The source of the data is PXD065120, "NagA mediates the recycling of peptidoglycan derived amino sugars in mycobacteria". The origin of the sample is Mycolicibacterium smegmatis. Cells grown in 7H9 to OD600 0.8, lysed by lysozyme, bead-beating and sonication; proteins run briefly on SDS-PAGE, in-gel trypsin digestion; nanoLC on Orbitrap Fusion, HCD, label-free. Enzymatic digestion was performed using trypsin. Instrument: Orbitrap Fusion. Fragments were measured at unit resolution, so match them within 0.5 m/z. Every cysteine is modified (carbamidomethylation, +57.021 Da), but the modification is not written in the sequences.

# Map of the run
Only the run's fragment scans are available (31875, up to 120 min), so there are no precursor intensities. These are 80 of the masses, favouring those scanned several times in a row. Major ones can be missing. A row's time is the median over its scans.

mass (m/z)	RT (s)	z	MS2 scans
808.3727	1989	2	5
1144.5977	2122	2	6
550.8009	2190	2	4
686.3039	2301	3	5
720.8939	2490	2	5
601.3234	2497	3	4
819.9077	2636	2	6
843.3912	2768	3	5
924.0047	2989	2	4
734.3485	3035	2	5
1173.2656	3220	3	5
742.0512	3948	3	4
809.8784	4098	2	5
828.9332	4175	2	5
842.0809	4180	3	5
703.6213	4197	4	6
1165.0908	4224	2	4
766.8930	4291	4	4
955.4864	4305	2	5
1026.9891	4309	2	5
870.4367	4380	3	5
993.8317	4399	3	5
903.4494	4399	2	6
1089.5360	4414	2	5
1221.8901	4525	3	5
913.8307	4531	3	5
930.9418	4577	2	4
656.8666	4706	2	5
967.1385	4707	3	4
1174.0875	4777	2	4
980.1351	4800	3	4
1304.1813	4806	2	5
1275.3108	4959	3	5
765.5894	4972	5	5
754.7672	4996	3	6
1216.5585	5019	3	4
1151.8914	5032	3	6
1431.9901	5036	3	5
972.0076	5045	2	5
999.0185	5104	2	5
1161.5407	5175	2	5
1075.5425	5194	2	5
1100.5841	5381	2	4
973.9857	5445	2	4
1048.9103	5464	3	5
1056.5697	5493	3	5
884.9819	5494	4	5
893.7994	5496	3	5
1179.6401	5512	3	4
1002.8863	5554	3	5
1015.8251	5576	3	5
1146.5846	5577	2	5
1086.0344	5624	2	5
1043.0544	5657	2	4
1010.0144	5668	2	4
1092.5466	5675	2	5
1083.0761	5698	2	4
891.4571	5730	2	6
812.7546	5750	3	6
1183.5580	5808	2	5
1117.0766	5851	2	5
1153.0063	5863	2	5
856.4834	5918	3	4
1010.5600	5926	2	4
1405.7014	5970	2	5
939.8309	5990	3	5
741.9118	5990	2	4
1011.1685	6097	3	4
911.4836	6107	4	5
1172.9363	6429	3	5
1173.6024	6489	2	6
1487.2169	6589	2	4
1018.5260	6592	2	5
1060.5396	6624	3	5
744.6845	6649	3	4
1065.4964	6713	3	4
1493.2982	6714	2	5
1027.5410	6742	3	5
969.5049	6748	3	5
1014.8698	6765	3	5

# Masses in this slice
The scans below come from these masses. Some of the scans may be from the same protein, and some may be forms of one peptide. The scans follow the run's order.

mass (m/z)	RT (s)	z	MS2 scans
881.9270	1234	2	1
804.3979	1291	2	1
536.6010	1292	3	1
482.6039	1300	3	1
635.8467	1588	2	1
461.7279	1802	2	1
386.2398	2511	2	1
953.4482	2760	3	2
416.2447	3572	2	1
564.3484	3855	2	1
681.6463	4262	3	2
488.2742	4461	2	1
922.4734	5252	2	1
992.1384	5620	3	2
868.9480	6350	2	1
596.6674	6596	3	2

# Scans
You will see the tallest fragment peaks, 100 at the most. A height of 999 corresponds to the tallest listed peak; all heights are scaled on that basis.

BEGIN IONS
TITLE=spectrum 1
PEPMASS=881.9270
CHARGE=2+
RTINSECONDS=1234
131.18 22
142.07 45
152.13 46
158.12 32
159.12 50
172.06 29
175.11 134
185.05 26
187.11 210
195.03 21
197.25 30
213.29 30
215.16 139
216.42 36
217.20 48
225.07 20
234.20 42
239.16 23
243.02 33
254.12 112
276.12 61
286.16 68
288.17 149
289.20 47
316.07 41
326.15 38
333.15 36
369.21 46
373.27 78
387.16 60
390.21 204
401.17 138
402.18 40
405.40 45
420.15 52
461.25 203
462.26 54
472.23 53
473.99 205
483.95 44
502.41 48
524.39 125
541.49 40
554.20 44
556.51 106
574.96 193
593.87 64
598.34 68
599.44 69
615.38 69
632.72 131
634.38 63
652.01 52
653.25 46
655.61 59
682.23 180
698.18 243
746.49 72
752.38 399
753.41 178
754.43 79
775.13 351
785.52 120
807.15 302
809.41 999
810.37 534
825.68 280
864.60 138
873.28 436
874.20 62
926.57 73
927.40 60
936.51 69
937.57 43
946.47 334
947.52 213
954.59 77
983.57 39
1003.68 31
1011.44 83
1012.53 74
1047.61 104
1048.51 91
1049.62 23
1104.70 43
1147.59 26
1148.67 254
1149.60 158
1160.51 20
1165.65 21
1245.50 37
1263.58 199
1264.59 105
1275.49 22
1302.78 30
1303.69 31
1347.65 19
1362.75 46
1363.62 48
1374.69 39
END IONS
Sequences that fit:
1) LTGEVDTTHGPGHAGGTR [0.99]
Marked peaks: y1-NH3 = 158.12 | y1 = 175.11 | a2 = 187.11 | b2-H2O = 197.25 | b2 = 215.16 | b3-H2O = 254.12 | y2 = 276.12 | y3-NH3 = 316.07 | y3 = 333.15 | y4 = 390.21 | b4 = 401.17 | b4 M+1 = 402.18 | y5 = 461.25 | y5 M+1 = 462.26 | a5 = 472.23 | y10 2+ = 473.99 | y11 2+ = 524.39 | y12 2+ = 574.96 | y6 = 598.34 | b6 = 615.38 | y15 2+ = 746.49 | y8 = 752.38 | y8 M+1 = 753.41 | y16 2+ = 775.13 | y9 = 809.41 | y9 M+1 = 810.37 | y17 2+ = 825.68 | prec-H2O 2+ = 873.28 | b9-H2O = 936.51 | b9-H2O M+1 = 937.57 | y10 = 946.47 | y10 M+1 = 947.52 | b9 = 954.59 | b10 = 1011.44 | y11 = 1047.61 | b12-H2O = 1147.59 | y12 = 1148.67 | y12 M+1 = 1149.60 | b12 = 1165.65 | y13-H2O = 1245.50 | y13 = 1263.58 | y13 M+1 = 1264.59 | y14 = 1362.75 | y14 M+1 = 1363.62

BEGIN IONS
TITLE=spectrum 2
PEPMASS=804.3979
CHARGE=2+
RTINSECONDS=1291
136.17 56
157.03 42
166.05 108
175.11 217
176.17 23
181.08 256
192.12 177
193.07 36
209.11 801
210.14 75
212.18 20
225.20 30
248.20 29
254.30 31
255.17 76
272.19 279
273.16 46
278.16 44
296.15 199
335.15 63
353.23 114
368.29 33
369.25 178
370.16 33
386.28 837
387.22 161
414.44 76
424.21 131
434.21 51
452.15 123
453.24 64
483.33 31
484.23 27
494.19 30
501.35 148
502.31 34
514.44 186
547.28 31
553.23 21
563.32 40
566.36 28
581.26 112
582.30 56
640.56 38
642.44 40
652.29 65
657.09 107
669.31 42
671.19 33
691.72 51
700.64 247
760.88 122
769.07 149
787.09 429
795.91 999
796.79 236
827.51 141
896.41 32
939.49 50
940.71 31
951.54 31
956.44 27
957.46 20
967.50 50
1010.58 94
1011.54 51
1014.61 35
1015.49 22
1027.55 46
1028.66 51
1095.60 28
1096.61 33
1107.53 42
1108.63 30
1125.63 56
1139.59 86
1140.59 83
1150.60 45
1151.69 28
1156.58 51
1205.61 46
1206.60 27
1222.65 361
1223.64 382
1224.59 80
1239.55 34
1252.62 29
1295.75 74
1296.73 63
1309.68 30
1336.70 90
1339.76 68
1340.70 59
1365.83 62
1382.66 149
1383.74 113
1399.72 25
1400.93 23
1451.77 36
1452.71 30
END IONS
Sequences that fit:
1) AHSGVEAEGLRDNPR [0.99]
Marked peaks: y1 = 175.11 | a2 = 181.08 | b2-NH3 = 192.12 | b2 = 209.11 | y2-NH3 = 255.17 | y2 = 272.19 | b3-H2O = 278.16 | b3 = 296.15 | b4-H2O = 335.15 | b4 = 353.23 | y3-H2O = 368.29 | y3-NH3 = 369.25 | y3-NH3 M+1 = 370.16 | y3 = 386.28 | y3 M+1 = 387.22 | a5 = 424.21 | b5-H2O = 434.21 | b5 = 452.15 | y4-H2O = 483.33 | y4 = 501.35 | y4 M+1 = 502.31 | y9 2+ = 514.44 | a6 = 553.23 | b6-H2O = 563.32 | b6 = 581.26 | b6 M+1 = 582.30 | b7 = 652.29 | y12 2+ = 657.09 | y13 2+ = 700.64 | y14 2+ = 769.07 | y7 = 827.51 | y8-NH3 = 939.49 | b10 = 951.54 | y8 = 956.44 | y8 M+1 = 957.46 | y9-NH3 = 1010.58 | y9-NH3 M+1 = 1011.54 | y9 = 1027.55 | b11 = 1107.53 | b11 M+1 = 1108.63 | y10-NH3 = 1139.59 | y10 = 1156.58 | b12-NH3 = 1205.61 | b12-NH3 M+1 = 1206.60 | b12 = 1222.65 | y12-NH3 = 1295.75 | y12-NH3 M+1 = 1296.73 | b13 = 1336.70 | y13-NH3 = 1382.66 | y13-NH3 M+1 = 1383.74 | y13 = 1399.72

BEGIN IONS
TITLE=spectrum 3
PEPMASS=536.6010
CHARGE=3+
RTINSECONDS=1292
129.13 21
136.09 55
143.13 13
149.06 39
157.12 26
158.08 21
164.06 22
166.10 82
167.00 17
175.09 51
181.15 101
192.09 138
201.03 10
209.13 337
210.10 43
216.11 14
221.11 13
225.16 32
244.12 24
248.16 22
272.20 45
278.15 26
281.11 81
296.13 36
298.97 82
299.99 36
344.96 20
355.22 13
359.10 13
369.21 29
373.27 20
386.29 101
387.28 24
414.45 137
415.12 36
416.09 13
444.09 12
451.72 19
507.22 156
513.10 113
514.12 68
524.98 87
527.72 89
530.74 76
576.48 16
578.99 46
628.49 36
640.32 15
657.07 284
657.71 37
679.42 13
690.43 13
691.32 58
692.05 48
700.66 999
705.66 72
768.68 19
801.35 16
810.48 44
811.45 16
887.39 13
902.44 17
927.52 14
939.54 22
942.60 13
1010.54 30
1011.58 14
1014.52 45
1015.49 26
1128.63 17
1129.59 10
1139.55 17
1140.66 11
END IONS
Same neutral mass as scan 2, at another charge and at about the same time. Recurring here: scan 2's b2, b3, y1, y2, y3, y12 2+ and y13 2+.
Sequences that fit:
1) AHSGVEAEGLRDNPR [0.99]
Marked peaks: y1-H2O = 157.12 | y1 = 175.09 | a2 = 181.15 | b2-NH3 = 192.09 | b2 = 209.13 | y2 = 272.20 | b3-H2O = 278.15 | b3 = 296.13 | y3-NH3 = 369.21 | y3 = 386.29 | y3 M+1 = 387.28 | y7 2+ = 414.45 | y14 3+ = 513.10 | y10 2+ = 578.99 | y11 2+ = 628.49 | y12 2+ = 657.07 | y13-H2O 2+ = 691.32 | y13 2+ = 700.66 | y9-NH3 = 1010.54 | y9-NH3 M+1 = 1011.58

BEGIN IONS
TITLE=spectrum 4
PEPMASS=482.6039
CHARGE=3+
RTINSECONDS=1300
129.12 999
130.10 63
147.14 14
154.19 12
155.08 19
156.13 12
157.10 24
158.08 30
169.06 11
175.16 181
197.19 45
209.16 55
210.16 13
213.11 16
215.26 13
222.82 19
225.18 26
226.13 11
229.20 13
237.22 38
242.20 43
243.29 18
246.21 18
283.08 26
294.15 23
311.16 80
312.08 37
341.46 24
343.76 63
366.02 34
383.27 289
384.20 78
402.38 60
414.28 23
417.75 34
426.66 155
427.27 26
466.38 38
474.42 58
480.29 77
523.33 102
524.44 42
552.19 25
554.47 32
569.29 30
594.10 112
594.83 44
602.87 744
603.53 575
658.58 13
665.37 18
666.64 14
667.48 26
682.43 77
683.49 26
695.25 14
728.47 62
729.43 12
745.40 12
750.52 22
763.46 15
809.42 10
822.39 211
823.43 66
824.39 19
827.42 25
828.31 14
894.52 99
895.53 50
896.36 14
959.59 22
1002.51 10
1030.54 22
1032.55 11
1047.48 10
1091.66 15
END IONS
Sequences that fit:
1) LKPGRPDLADHAR [0.99]
Marked peaks: y1-H2O = 157.10 | y1 = 175.16 | b2-NH3 = 225.18 | b2 = 242.20 | a3 or b9-H2O 3+ = 311.16 | y3 = 383.27 | y3 M+1 = 384.20 | y4-H2O = 480.29 | b10-H2O 2+ = 523.33 | y10 2+ = 554.47 | y5 = 569.29 | y11-H2O 2+ = 594.10 | y11 2+ = 602.87 | y6 = 682.43 | y6 M+1 = 683.49 | y8 = 894.52 | y8 M+1 = 895.53

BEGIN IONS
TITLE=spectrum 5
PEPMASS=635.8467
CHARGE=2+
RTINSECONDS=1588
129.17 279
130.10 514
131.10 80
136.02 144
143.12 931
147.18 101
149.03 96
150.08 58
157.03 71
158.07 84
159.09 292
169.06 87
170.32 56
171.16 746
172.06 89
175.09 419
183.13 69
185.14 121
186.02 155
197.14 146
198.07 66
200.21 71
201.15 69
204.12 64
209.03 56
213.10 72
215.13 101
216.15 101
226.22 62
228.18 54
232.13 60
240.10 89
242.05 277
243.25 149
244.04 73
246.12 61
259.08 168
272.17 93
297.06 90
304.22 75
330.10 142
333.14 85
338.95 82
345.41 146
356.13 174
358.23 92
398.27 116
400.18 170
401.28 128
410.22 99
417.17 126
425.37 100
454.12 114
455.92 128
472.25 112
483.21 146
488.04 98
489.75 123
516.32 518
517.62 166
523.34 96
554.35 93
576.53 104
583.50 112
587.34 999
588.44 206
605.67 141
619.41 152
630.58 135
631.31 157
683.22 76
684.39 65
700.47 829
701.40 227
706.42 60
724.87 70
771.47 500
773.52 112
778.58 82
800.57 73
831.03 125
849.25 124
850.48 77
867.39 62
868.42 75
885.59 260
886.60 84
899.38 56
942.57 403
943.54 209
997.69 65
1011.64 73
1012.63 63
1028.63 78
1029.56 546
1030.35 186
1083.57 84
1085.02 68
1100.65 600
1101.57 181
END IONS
Sequences that fit:
1) AVASGNAIAVQNR [0.99]
Marked peaks: a2 = 143.12 | b2 = 171.16 | y1 = 175.09 | b3 = 242.05 | y2-NH3 = 272.17 | a5 = 358.23 | y3-NH3 = 400.18 | y3 = 417.17 | a6 or y9 2+ = 472.25 | b6-NH3 = 483.21 | y4 = 516.32 | b7-NH3 = 554.35 | y5 = 587.34 | y5 M+1 = 588.44 | b8 = 684.39 | y6 = 700.47 | y6 M+1 = 701.40 | y7 = 771.47 | y8-NH3 = 868.42 | y8 = 885.59 | y8 M+1 = 886.60 | y9 = 942.57 | y9 M+1 = 943.54 | y10-H2O = 1011.64 | y10 = 1029.56 | y11-NH3 = 1083.57 | y11 = 1100.65 | y11 M+1 = 1101.57

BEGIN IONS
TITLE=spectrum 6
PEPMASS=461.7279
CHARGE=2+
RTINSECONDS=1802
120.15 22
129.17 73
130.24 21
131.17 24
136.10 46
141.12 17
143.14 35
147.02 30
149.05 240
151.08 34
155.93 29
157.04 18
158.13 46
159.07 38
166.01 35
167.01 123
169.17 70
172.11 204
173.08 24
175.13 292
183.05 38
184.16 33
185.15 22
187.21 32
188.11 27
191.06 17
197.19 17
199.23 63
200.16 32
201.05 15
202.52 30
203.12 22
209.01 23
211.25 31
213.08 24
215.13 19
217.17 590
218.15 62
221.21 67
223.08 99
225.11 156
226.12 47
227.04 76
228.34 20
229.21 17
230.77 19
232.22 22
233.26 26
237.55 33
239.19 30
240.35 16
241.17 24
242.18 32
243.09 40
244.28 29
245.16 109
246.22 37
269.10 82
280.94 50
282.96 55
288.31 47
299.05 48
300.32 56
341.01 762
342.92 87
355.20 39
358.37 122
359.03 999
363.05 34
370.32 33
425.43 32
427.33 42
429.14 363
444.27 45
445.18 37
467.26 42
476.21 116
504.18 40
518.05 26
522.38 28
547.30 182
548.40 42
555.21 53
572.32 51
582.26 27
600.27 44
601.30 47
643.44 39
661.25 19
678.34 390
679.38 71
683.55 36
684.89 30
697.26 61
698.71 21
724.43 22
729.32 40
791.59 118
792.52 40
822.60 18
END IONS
Sequences that fit:
1) MLMAATER [0.99]
Marked peaks: y1-NH3 = 158.13 | y1 = 175.13 | a2 = 217.17 | b2-H2O = 227.04 | b2 = 245.16 | b4-H2O = 429.14 | y4 = 476.21 | y5 = 547.30 | y5 M+1 = 548.40 | b6-H2O = 601.30 | y6 = 678.34 | y6 M+1 = 679.38 | y7 = 791.59 | y7 M+1 = 792.52

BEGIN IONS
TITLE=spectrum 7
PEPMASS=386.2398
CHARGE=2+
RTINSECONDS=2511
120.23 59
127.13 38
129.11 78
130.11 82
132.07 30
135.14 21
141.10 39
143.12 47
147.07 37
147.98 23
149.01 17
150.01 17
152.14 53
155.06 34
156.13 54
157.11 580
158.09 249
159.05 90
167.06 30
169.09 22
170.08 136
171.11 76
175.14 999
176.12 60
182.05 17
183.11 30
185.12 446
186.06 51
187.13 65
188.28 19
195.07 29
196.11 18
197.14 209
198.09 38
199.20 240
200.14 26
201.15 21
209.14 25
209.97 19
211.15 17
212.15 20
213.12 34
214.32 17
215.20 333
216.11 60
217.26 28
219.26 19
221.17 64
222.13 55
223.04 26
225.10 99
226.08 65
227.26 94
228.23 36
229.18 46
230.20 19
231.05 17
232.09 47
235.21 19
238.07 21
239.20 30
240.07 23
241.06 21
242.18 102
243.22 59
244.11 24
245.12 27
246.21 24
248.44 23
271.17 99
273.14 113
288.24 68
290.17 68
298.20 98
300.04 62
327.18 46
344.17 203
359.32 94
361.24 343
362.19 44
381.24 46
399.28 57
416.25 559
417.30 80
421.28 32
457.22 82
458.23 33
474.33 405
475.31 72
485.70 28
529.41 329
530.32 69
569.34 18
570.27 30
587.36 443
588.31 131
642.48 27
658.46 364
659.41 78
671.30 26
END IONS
Sequences that fit:
1) LALLADR [0.99]
Marked peaks: a2 = 157.11 | y1 = 175.14 | b2 = 185.12 | y2-NH3 = 273.14 | y2 = 290.17 | b3 = 298.20 | y3-NH3 = 344.17 | y3 = 361.24 | y3 M+1 = 362.19 | y4-NH3 = 457.22 | y4-NH3 M+1 = 458.23 | y4 = 474.33 | y4 M+1 = 475.31 | y5 = 587.36 | y5 M+1 = 588.31 | y6 = 658.46 | y6 M+1 = 659.41

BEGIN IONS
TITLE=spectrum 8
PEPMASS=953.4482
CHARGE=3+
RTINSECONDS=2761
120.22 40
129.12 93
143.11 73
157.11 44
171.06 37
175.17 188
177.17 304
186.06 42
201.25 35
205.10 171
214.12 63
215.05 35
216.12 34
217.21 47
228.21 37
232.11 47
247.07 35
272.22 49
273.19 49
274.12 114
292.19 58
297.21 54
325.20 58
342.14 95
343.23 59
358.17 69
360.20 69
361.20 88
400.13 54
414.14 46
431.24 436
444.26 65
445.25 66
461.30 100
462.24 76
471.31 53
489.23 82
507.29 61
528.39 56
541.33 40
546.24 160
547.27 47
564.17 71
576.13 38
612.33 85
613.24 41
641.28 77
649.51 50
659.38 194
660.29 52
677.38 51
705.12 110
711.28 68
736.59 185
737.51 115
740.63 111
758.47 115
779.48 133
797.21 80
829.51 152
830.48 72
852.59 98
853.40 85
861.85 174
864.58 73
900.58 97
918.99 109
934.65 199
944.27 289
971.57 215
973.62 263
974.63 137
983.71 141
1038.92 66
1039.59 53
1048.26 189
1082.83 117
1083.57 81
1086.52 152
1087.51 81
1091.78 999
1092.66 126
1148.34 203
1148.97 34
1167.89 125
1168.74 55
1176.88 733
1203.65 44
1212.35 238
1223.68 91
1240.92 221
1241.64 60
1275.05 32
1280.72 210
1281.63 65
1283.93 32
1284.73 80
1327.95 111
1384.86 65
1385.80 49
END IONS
Sequences that fit:
1) GFSSGAGISEEDQNAKGHDAAAVLDAANR [0.99]
Marked peaks: imm. F = 120.22 | y1-H2O = 157.11 | y1 = 175.17 | a2 = 177.17 | b2 = 205.10 | y2-NH3 = 272.22 | b3-H2O = 274.12 | b3 = 292.19 | y3-H2O = 342.14 | y3 = 360.20 | b4-H2O = 361.20 | y4 = 431.24 | b6-H2O = 489.23 | b6 = 507.29 | y5 or b7-H2O = 546.24 | b7 = 564.17 | y12 2+ = 612.33 | y6 = 659.38 | y6 M+1 = 660.29 | b8 = 677.38 | y14 2+ = 705.12 | y15 2+ = 740.63 | y7 = 758.47 | y8 = 829.51 | y8 M+1 = 830.48 | y17-H2O 2+ = 852.59 | y17 2+ = 861.85 | y9 = 900.58 | y18 2+ = 918.99 | y28 3+ = 934.65 | y10 = 971.57 | y19 2+ = 983.71 | y20 2+ = 1048.26 | y11 = 1086.52 | y11 M+1 = 1087.51 | y21 2+ = 1091.78 | y22 2+ or b24-H2O 2+ = 1148.34 | y23 2+ = 1176.88 | y24 2+ = 1212.35 | y12 = 1223.68 | y13 = 1280.72 | y13 M+1 = 1281.63 | y27 2+ = 1327.95

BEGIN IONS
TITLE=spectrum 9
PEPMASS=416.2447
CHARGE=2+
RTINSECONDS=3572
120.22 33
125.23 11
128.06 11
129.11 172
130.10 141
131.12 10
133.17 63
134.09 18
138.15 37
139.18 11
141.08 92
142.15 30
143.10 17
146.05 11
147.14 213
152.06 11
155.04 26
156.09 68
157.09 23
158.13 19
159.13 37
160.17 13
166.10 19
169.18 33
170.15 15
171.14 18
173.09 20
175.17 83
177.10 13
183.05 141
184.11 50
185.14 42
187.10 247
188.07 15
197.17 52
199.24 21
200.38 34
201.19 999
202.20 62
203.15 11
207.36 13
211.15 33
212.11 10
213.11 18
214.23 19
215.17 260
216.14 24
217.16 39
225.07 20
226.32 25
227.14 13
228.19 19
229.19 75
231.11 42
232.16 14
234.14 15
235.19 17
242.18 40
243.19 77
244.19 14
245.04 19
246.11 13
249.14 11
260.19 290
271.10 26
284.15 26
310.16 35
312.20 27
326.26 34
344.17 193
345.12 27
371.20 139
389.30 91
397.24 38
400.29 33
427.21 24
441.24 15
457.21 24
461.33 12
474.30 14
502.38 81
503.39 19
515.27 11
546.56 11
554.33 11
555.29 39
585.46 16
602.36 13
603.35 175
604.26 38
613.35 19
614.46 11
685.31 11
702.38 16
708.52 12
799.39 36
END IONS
Sequences that fit:
1) DLTLELK [0.98]
Marked peaks: y1-H2O = 129.11 | y1 = 147.14 | a2 = 201.19 | b2-H2O = 211.15 | b2 = 229.19 | y2-H2O = 242.18 | y2 = 260.19 | b3-H2O = 312.20 | y3-H2O = 371.20 | y3 = 389.30 | y4 = 502.38 | y4 M+1 = 503.39 | y5 = 603.35 | y5 M+1 = 604.26

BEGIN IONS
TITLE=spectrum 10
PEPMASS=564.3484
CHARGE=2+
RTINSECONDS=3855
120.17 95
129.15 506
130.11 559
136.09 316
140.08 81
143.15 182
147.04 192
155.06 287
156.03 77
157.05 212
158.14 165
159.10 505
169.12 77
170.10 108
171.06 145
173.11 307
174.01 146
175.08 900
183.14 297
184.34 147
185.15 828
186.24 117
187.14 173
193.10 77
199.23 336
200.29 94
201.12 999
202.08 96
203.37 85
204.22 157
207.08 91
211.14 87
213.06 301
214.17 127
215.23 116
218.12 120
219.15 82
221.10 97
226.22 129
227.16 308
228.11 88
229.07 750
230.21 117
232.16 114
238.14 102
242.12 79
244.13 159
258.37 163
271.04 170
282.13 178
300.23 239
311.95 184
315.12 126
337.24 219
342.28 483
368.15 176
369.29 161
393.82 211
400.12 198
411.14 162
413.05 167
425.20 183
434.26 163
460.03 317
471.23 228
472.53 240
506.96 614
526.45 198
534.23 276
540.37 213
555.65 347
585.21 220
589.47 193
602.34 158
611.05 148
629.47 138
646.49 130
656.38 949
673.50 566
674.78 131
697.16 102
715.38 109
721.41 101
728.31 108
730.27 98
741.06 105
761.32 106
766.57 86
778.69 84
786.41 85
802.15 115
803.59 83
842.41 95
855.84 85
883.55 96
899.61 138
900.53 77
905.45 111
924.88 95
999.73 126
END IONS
Sequences that fit:
1) DLLLAITGRR [0.99]
Marked peaks: y1 = 175.08 | a2 = 201.12 | b2-H2O = 211.14 | b2 = 229.07 | b3 = 342.28 | y9 2+ = 506.96 | b5 = 526.45 | prec-H2O 2+ = 555.65 | y5 = 602.34 | y6 = 673.50 | y7 = 786.41 | y8 = 899.61 | y8 M+1 = 900.53

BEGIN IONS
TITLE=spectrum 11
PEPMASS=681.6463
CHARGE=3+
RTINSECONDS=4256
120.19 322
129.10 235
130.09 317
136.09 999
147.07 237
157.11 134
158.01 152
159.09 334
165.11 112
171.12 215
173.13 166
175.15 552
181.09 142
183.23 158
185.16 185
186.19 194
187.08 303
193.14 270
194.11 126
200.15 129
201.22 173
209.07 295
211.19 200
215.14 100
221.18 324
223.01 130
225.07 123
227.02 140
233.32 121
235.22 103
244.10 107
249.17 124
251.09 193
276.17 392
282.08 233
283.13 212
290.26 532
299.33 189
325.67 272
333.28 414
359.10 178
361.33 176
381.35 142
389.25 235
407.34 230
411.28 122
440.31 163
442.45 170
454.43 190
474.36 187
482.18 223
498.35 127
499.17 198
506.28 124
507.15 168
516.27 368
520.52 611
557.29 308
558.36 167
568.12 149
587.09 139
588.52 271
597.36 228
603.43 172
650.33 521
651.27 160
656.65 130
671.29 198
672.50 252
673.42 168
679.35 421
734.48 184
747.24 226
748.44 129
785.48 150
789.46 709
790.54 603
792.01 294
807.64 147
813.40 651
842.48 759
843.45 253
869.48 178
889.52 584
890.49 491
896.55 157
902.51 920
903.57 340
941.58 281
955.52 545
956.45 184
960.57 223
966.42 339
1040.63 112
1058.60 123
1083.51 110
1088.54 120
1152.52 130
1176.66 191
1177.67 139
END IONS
Sequences that fit:
1) HAGDTPAYFQLYYPEDR [0.99]
Marked peaks: imm. F = 120.19 | imm. Y = 136.09 | y1-H2O = 157.11 | y1 = 175.15 | b2 = 209.07 | y2 = 290.26 | b7 2+ = 325.67 | b8 2+ = 407.34 | b5 = 482.18 | y4 = 516.27 | b7 = 650.33 | b7 M+1 = 651.27 | y5 = 679.35 | b8 = 813.40 | y6 = 842.48 | y6 M+1 = 843.45 | y14 2+ = 889.52 | y7 = 955.52 | y7 M+1 = 956.45 | y8 = 1083.51 | b10 = 1088.54

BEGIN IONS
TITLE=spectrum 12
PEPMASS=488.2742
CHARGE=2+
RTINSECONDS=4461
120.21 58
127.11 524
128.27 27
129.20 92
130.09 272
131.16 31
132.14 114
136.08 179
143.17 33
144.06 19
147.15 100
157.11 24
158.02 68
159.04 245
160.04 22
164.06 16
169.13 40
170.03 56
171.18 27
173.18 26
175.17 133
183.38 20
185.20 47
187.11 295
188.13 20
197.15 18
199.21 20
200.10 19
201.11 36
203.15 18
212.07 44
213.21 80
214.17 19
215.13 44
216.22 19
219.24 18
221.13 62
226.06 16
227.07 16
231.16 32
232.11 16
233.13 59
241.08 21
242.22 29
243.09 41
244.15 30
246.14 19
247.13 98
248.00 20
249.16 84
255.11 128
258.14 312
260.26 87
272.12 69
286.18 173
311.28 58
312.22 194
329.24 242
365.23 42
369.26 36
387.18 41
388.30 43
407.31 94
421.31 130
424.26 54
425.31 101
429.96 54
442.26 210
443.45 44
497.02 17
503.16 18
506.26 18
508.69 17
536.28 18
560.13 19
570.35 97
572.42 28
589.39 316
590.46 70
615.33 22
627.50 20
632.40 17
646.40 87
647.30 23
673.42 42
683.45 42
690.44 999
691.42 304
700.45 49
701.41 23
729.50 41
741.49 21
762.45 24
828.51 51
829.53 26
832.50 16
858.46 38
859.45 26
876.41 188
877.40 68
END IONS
Sequences that fit:
1) VWTFLGPR [0.99]
Marked peaks: imm. F = 120.21 | y1-H2O = 157.11 | imm. W = 159.04 | y1 = 175.17 | y2-NH3 = 255.11 | a2 = 258.14 | y2 = 272.12 | b2 = 286.18 | y3-H2O = 311.28 | y3-NH3 = 312.22 | y3 = 329.24 | b3-H2O = 369.26 | b3 = 387.18 | y4-NH3 = 425.31 | y4 = 442.26 | y4 M+1 = 443.45 | y5-NH3 = 572.42 | y5 = 589.39 | y5 M+1 = 590.46 | y6-NH3 = 673.42 | y6 = 690.44 | y6 M+1 = 691.42 | y7-H2O = 858.46 | y7 = 876.41 | y7 M+1 = 877.40

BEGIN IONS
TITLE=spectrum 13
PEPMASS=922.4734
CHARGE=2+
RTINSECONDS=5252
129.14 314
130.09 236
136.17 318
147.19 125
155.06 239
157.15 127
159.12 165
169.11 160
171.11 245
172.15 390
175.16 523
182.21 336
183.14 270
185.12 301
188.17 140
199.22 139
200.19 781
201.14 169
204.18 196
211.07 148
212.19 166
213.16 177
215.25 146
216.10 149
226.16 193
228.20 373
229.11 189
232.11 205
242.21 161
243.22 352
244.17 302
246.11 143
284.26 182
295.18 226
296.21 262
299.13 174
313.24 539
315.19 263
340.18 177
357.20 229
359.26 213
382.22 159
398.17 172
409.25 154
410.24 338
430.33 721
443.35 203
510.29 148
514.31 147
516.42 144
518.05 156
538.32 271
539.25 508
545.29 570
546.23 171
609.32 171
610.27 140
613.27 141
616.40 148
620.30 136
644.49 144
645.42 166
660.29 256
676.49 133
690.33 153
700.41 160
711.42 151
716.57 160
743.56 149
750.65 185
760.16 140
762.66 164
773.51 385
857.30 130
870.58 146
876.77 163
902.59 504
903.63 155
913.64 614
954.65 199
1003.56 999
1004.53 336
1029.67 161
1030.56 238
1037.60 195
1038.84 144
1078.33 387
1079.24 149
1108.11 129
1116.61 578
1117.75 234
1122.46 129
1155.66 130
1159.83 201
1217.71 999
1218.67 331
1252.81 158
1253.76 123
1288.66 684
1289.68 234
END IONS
Sequences that fit:
1) QAINEATLTELDDAIAR [0.99]
Marked peaks: y1-H2O = 157.15 | a2 = 172.15 | y1 = 175.16 | b2-H2O = 182.21 | b2 = 200.19 | y2-H2O = 228.20 | y2 = 246.11 | b3-H2O = 295.18 | b3-NH3 = 296.21 | b3 = 313.24 | y3 = 359.26 | b4-H2O = 409.25 | b4-NH3 = 410.24 | y4 = 430.33 | b5-H2O = 538.32 | b5-NH3 = 539.25 | y5 = 545.29 | y5 M+1 = 546.23 | b6-H2O = 609.32 | y6 = 660.29 | a7 = 700.41 | b7-NH3 = 711.42 | y7 = 773.51 | y8 = 902.59 | y8 M+1 = 903.63 | prec-H2O 2+ = 913.64 | y9 = 1003.56 | y9 M+1 = 1004.53 | y10 = 1116.61 | y10 M+1 = 1117.75 | y11 = 1217.71 | y11 M+1 = 1218.67 | y12 = 1288.66 | y12 M+1 = 1289.68

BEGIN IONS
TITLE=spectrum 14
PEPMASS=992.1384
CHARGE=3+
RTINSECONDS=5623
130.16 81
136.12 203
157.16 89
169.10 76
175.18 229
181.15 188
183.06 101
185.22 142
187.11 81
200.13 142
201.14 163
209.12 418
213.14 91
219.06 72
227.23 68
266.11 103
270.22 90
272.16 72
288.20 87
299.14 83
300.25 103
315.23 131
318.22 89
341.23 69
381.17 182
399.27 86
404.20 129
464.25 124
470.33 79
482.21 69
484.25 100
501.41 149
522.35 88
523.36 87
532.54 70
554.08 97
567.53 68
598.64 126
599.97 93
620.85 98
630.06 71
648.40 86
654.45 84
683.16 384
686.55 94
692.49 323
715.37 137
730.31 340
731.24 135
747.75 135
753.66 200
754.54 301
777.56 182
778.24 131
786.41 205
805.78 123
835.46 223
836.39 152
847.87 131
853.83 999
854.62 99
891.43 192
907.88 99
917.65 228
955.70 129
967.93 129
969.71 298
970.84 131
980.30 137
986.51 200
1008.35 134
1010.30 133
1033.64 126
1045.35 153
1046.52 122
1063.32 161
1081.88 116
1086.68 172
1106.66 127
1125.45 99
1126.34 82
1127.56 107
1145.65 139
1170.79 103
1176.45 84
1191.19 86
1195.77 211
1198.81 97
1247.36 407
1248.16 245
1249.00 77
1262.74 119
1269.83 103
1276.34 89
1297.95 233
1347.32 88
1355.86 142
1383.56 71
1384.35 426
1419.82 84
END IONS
Relative to scan 11, the neutral mass is about 931.48 Da heavier. The peaks in common include that scan's b2, b5 and y1.
Sequences that fit:
1) HAGDTPAYFQLYYPEDRDLAESFIR [0.99]
Marked peaks: imm. Y = 136.12 | y1-H2O = 157.16 | y1 = 175.18 | a2 = 181.15 | b2 = 209.12 | b3 = 266.11 | y2-H2O = 270.22 | y2 = 288.20 | b4 = 381.17 | b5-H2O = 464.25 | b5 = 482.21 | y4 = 522.35 | y15 3+ = 630.06 | b12 2+ = 683.16 | y13 2+ = 805.78 | y7 = 835.46 | y7 M+1 = 836.39 | y16 2+ = 1008.35 | y17 2+ = 1081.88 | y9 = 1106.66 | y19 2+ = 1198.81 | y20 2+ = 1247.36 | y21 2+ = 1297.95 | y23 2+ = 1383.56

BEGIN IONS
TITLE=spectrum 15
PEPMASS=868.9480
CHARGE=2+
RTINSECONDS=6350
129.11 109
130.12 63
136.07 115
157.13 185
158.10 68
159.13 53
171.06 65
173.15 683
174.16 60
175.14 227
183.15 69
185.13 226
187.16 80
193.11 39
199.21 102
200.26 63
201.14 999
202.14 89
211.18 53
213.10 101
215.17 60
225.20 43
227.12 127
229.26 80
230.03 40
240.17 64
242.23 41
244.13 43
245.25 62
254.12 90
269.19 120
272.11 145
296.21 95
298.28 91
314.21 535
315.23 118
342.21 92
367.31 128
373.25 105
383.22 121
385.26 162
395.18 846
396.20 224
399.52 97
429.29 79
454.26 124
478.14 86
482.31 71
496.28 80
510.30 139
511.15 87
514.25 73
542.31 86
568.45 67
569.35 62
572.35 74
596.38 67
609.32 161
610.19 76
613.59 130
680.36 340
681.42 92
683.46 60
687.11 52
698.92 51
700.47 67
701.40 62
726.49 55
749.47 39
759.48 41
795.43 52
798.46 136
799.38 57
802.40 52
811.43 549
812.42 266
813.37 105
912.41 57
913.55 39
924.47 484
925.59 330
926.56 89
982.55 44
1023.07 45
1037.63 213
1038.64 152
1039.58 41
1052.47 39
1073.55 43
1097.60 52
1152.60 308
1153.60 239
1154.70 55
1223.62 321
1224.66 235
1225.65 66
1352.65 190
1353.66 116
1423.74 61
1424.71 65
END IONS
Sequences that fit:
1) SLLAEADLIMAVDGYR [0.99]
Marked peaks: imm. Y = 136.07 | y1-H2O = 157.13 | a2 = 173.15 | y1 = 175.14 | b2-H2O = 183.15 | b2 = 201.14 | b3-H2O = 296.21 | b3 = 314.21 | b4-H2O = 367.31 | b4 = 385.26 | y3 = 395.18 | y3 M+1 = 396.20 | b5-H2O = 496.28 | y4 = 510.30 | b5 = 514.25 | y5 = 609.32 | y5 M+1 = 610.19 | y6 = 680.36 | y6 M+1 = 681.42 | b7 = 700.47 | b8-H2O = 795.43 | y7 = 811.43 | y7 M+1 = 812.42 | y8 = 924.47 | y8 M+1 = 925.59 | b9 = 926.56 | y9 = 1037.63 | y9 M+1 = 1038.64 | y10 = 1152.60 | y10 M+1 = 1153.60 | y11 = 1223.62 | y11 M+1 = 1224.66 | y12 = 1352.65 | y12 M+1 = 1353.66 | y13 = 1423.74 | y13 M+1 = 1424.71

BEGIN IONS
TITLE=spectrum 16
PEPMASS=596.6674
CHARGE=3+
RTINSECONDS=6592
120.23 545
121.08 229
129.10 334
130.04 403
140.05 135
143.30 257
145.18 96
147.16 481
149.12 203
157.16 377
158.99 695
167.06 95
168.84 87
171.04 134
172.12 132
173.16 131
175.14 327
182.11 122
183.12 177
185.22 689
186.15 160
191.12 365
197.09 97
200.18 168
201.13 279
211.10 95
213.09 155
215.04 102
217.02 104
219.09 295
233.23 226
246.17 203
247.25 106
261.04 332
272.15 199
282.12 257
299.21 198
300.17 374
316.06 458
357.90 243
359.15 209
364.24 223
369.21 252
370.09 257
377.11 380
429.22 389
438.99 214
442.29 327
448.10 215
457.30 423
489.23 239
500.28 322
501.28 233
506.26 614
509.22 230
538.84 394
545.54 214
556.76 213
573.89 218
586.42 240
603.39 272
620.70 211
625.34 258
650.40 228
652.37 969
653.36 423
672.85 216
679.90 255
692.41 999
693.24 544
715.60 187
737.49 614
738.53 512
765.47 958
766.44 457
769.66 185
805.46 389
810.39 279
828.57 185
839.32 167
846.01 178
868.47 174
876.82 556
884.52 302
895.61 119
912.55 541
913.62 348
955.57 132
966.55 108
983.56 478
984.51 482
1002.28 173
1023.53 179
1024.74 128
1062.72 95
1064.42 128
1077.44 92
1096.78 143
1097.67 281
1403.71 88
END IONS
Sequences that fit:
1) DGLRPLIFALWEMVK [0.99]
Marked peaks: imm. F = 120.23 | y1-H2O = 129.10 | y1 = 147.16 | imm. W = 158.99 | y2 = 246.17 | y3 = 377.11 | y7 2+ = 438.99 | b4 = 442.29 | y4-NH3 = 489.23 | y4 = 506.26 | y10 2+ = 625.34 | b6 = 652.37 | b6 M+1 = 653.36 | y5 = 692.41 | y5 M+1 = 693.24 | b7 = 765.47 | b7 M+1 = 766.44 | y6 = 805.46 | b8 = 912.55 | b8 M+1 = 913.62 | b9 = 983.56 | y8 = 1023.53 | b10 = 1096.78

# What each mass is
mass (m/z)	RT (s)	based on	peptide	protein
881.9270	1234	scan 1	LTGEVDTTHGPGHAGGTR	ATPase (A0QYB1)
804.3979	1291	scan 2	AHSGVEAEGLRDNPR	L-lactate 2-monooxygenase (I7FNP4)
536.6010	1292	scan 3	AHSGVEAEGLRDNPR	L-lactate 2-monooxygenase (I7FNP4)
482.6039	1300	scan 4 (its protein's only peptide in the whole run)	LKPGRPDLADHAR	Metallo-beta-lactamase superfamily protein (A0R555) (rests on one peptide)
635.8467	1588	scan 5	AVASGNAIAVQNR	ATPase (A0QYB1)
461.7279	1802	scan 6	MLMAATER	L-lactate 2-monooxygenase (I7FNP4)
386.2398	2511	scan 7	LALLADR	Enoyl-CoA hydratase PaaB (A0R2P3)
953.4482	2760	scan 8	GFSSGAGISEEDQNAKGHDAAAVLDAANR	Enoyl-CoA hydratase PaaB (A0R2P3)
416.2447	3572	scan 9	DLTLELK	obg
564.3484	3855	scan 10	DLLLAITGRR	Mycothiol-dependent maleylpyruvate isomerase metal-binding domain-containing protein (I7F6C2)
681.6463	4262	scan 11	HAGDTPAYFQLYYPEDR	L-lactate 2-monooxygenase (I7FNP4)
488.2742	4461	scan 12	VWTFLGPR	Mycothiol-dependent maleylpyruvate isomerase metal-binding domain-containing protein (I7F6C2)
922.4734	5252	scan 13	QAINEATLTELDDAIAR	Enoyl-CoA hydratase PaaB (A0R2P3)
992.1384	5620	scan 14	HAGDTPAYFQLYYPEDRDLAESFIR	L-lactate 2-monooxygenase (I7FNP4)
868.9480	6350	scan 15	SLLAEADLIMAVDGYR	L-lactate 2-monooxygenase (I7FNP4)
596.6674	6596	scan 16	DGLRPLIFALWEMVK	obg

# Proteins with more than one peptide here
- Scans 1 and 5: 2 peptides of ATPase (MSMEG_3596, A0QYB1). These scans cover residues 404-421 and 509-521 of its 1068 residues.
- Scans 2, 3, 6, 11, 14 and 15: 5 peptides of L-lactate 2-monooxygenase (MSMEI_3870, I7FNP4). These scans cover residues 72-79, 142-166, 220-234 and 365-380 of its 394 residues.
- Scans 7, 8 and 13: 3 peptides of Enoyl-CoA hydratase PaaB (MSMEG_5185, A0R2P3). These scans cover residues 75-103, 176-182 and 227-243 of its 275 residues.
- Scans 9 and 16: 2 peptides of GTPase Obg (obg, A0R149). These scans cover residues 151-157 and 327-341 of its 485 residues.
- Scans 10 and 12: 2 peptides of Mycothiol-dependent maleylpyruvate isomerase metal-binding domain-containing protein (MSMEI_0665, I7F6C2). These scans cover residues 102-109 and 216-225 of its 250 residues.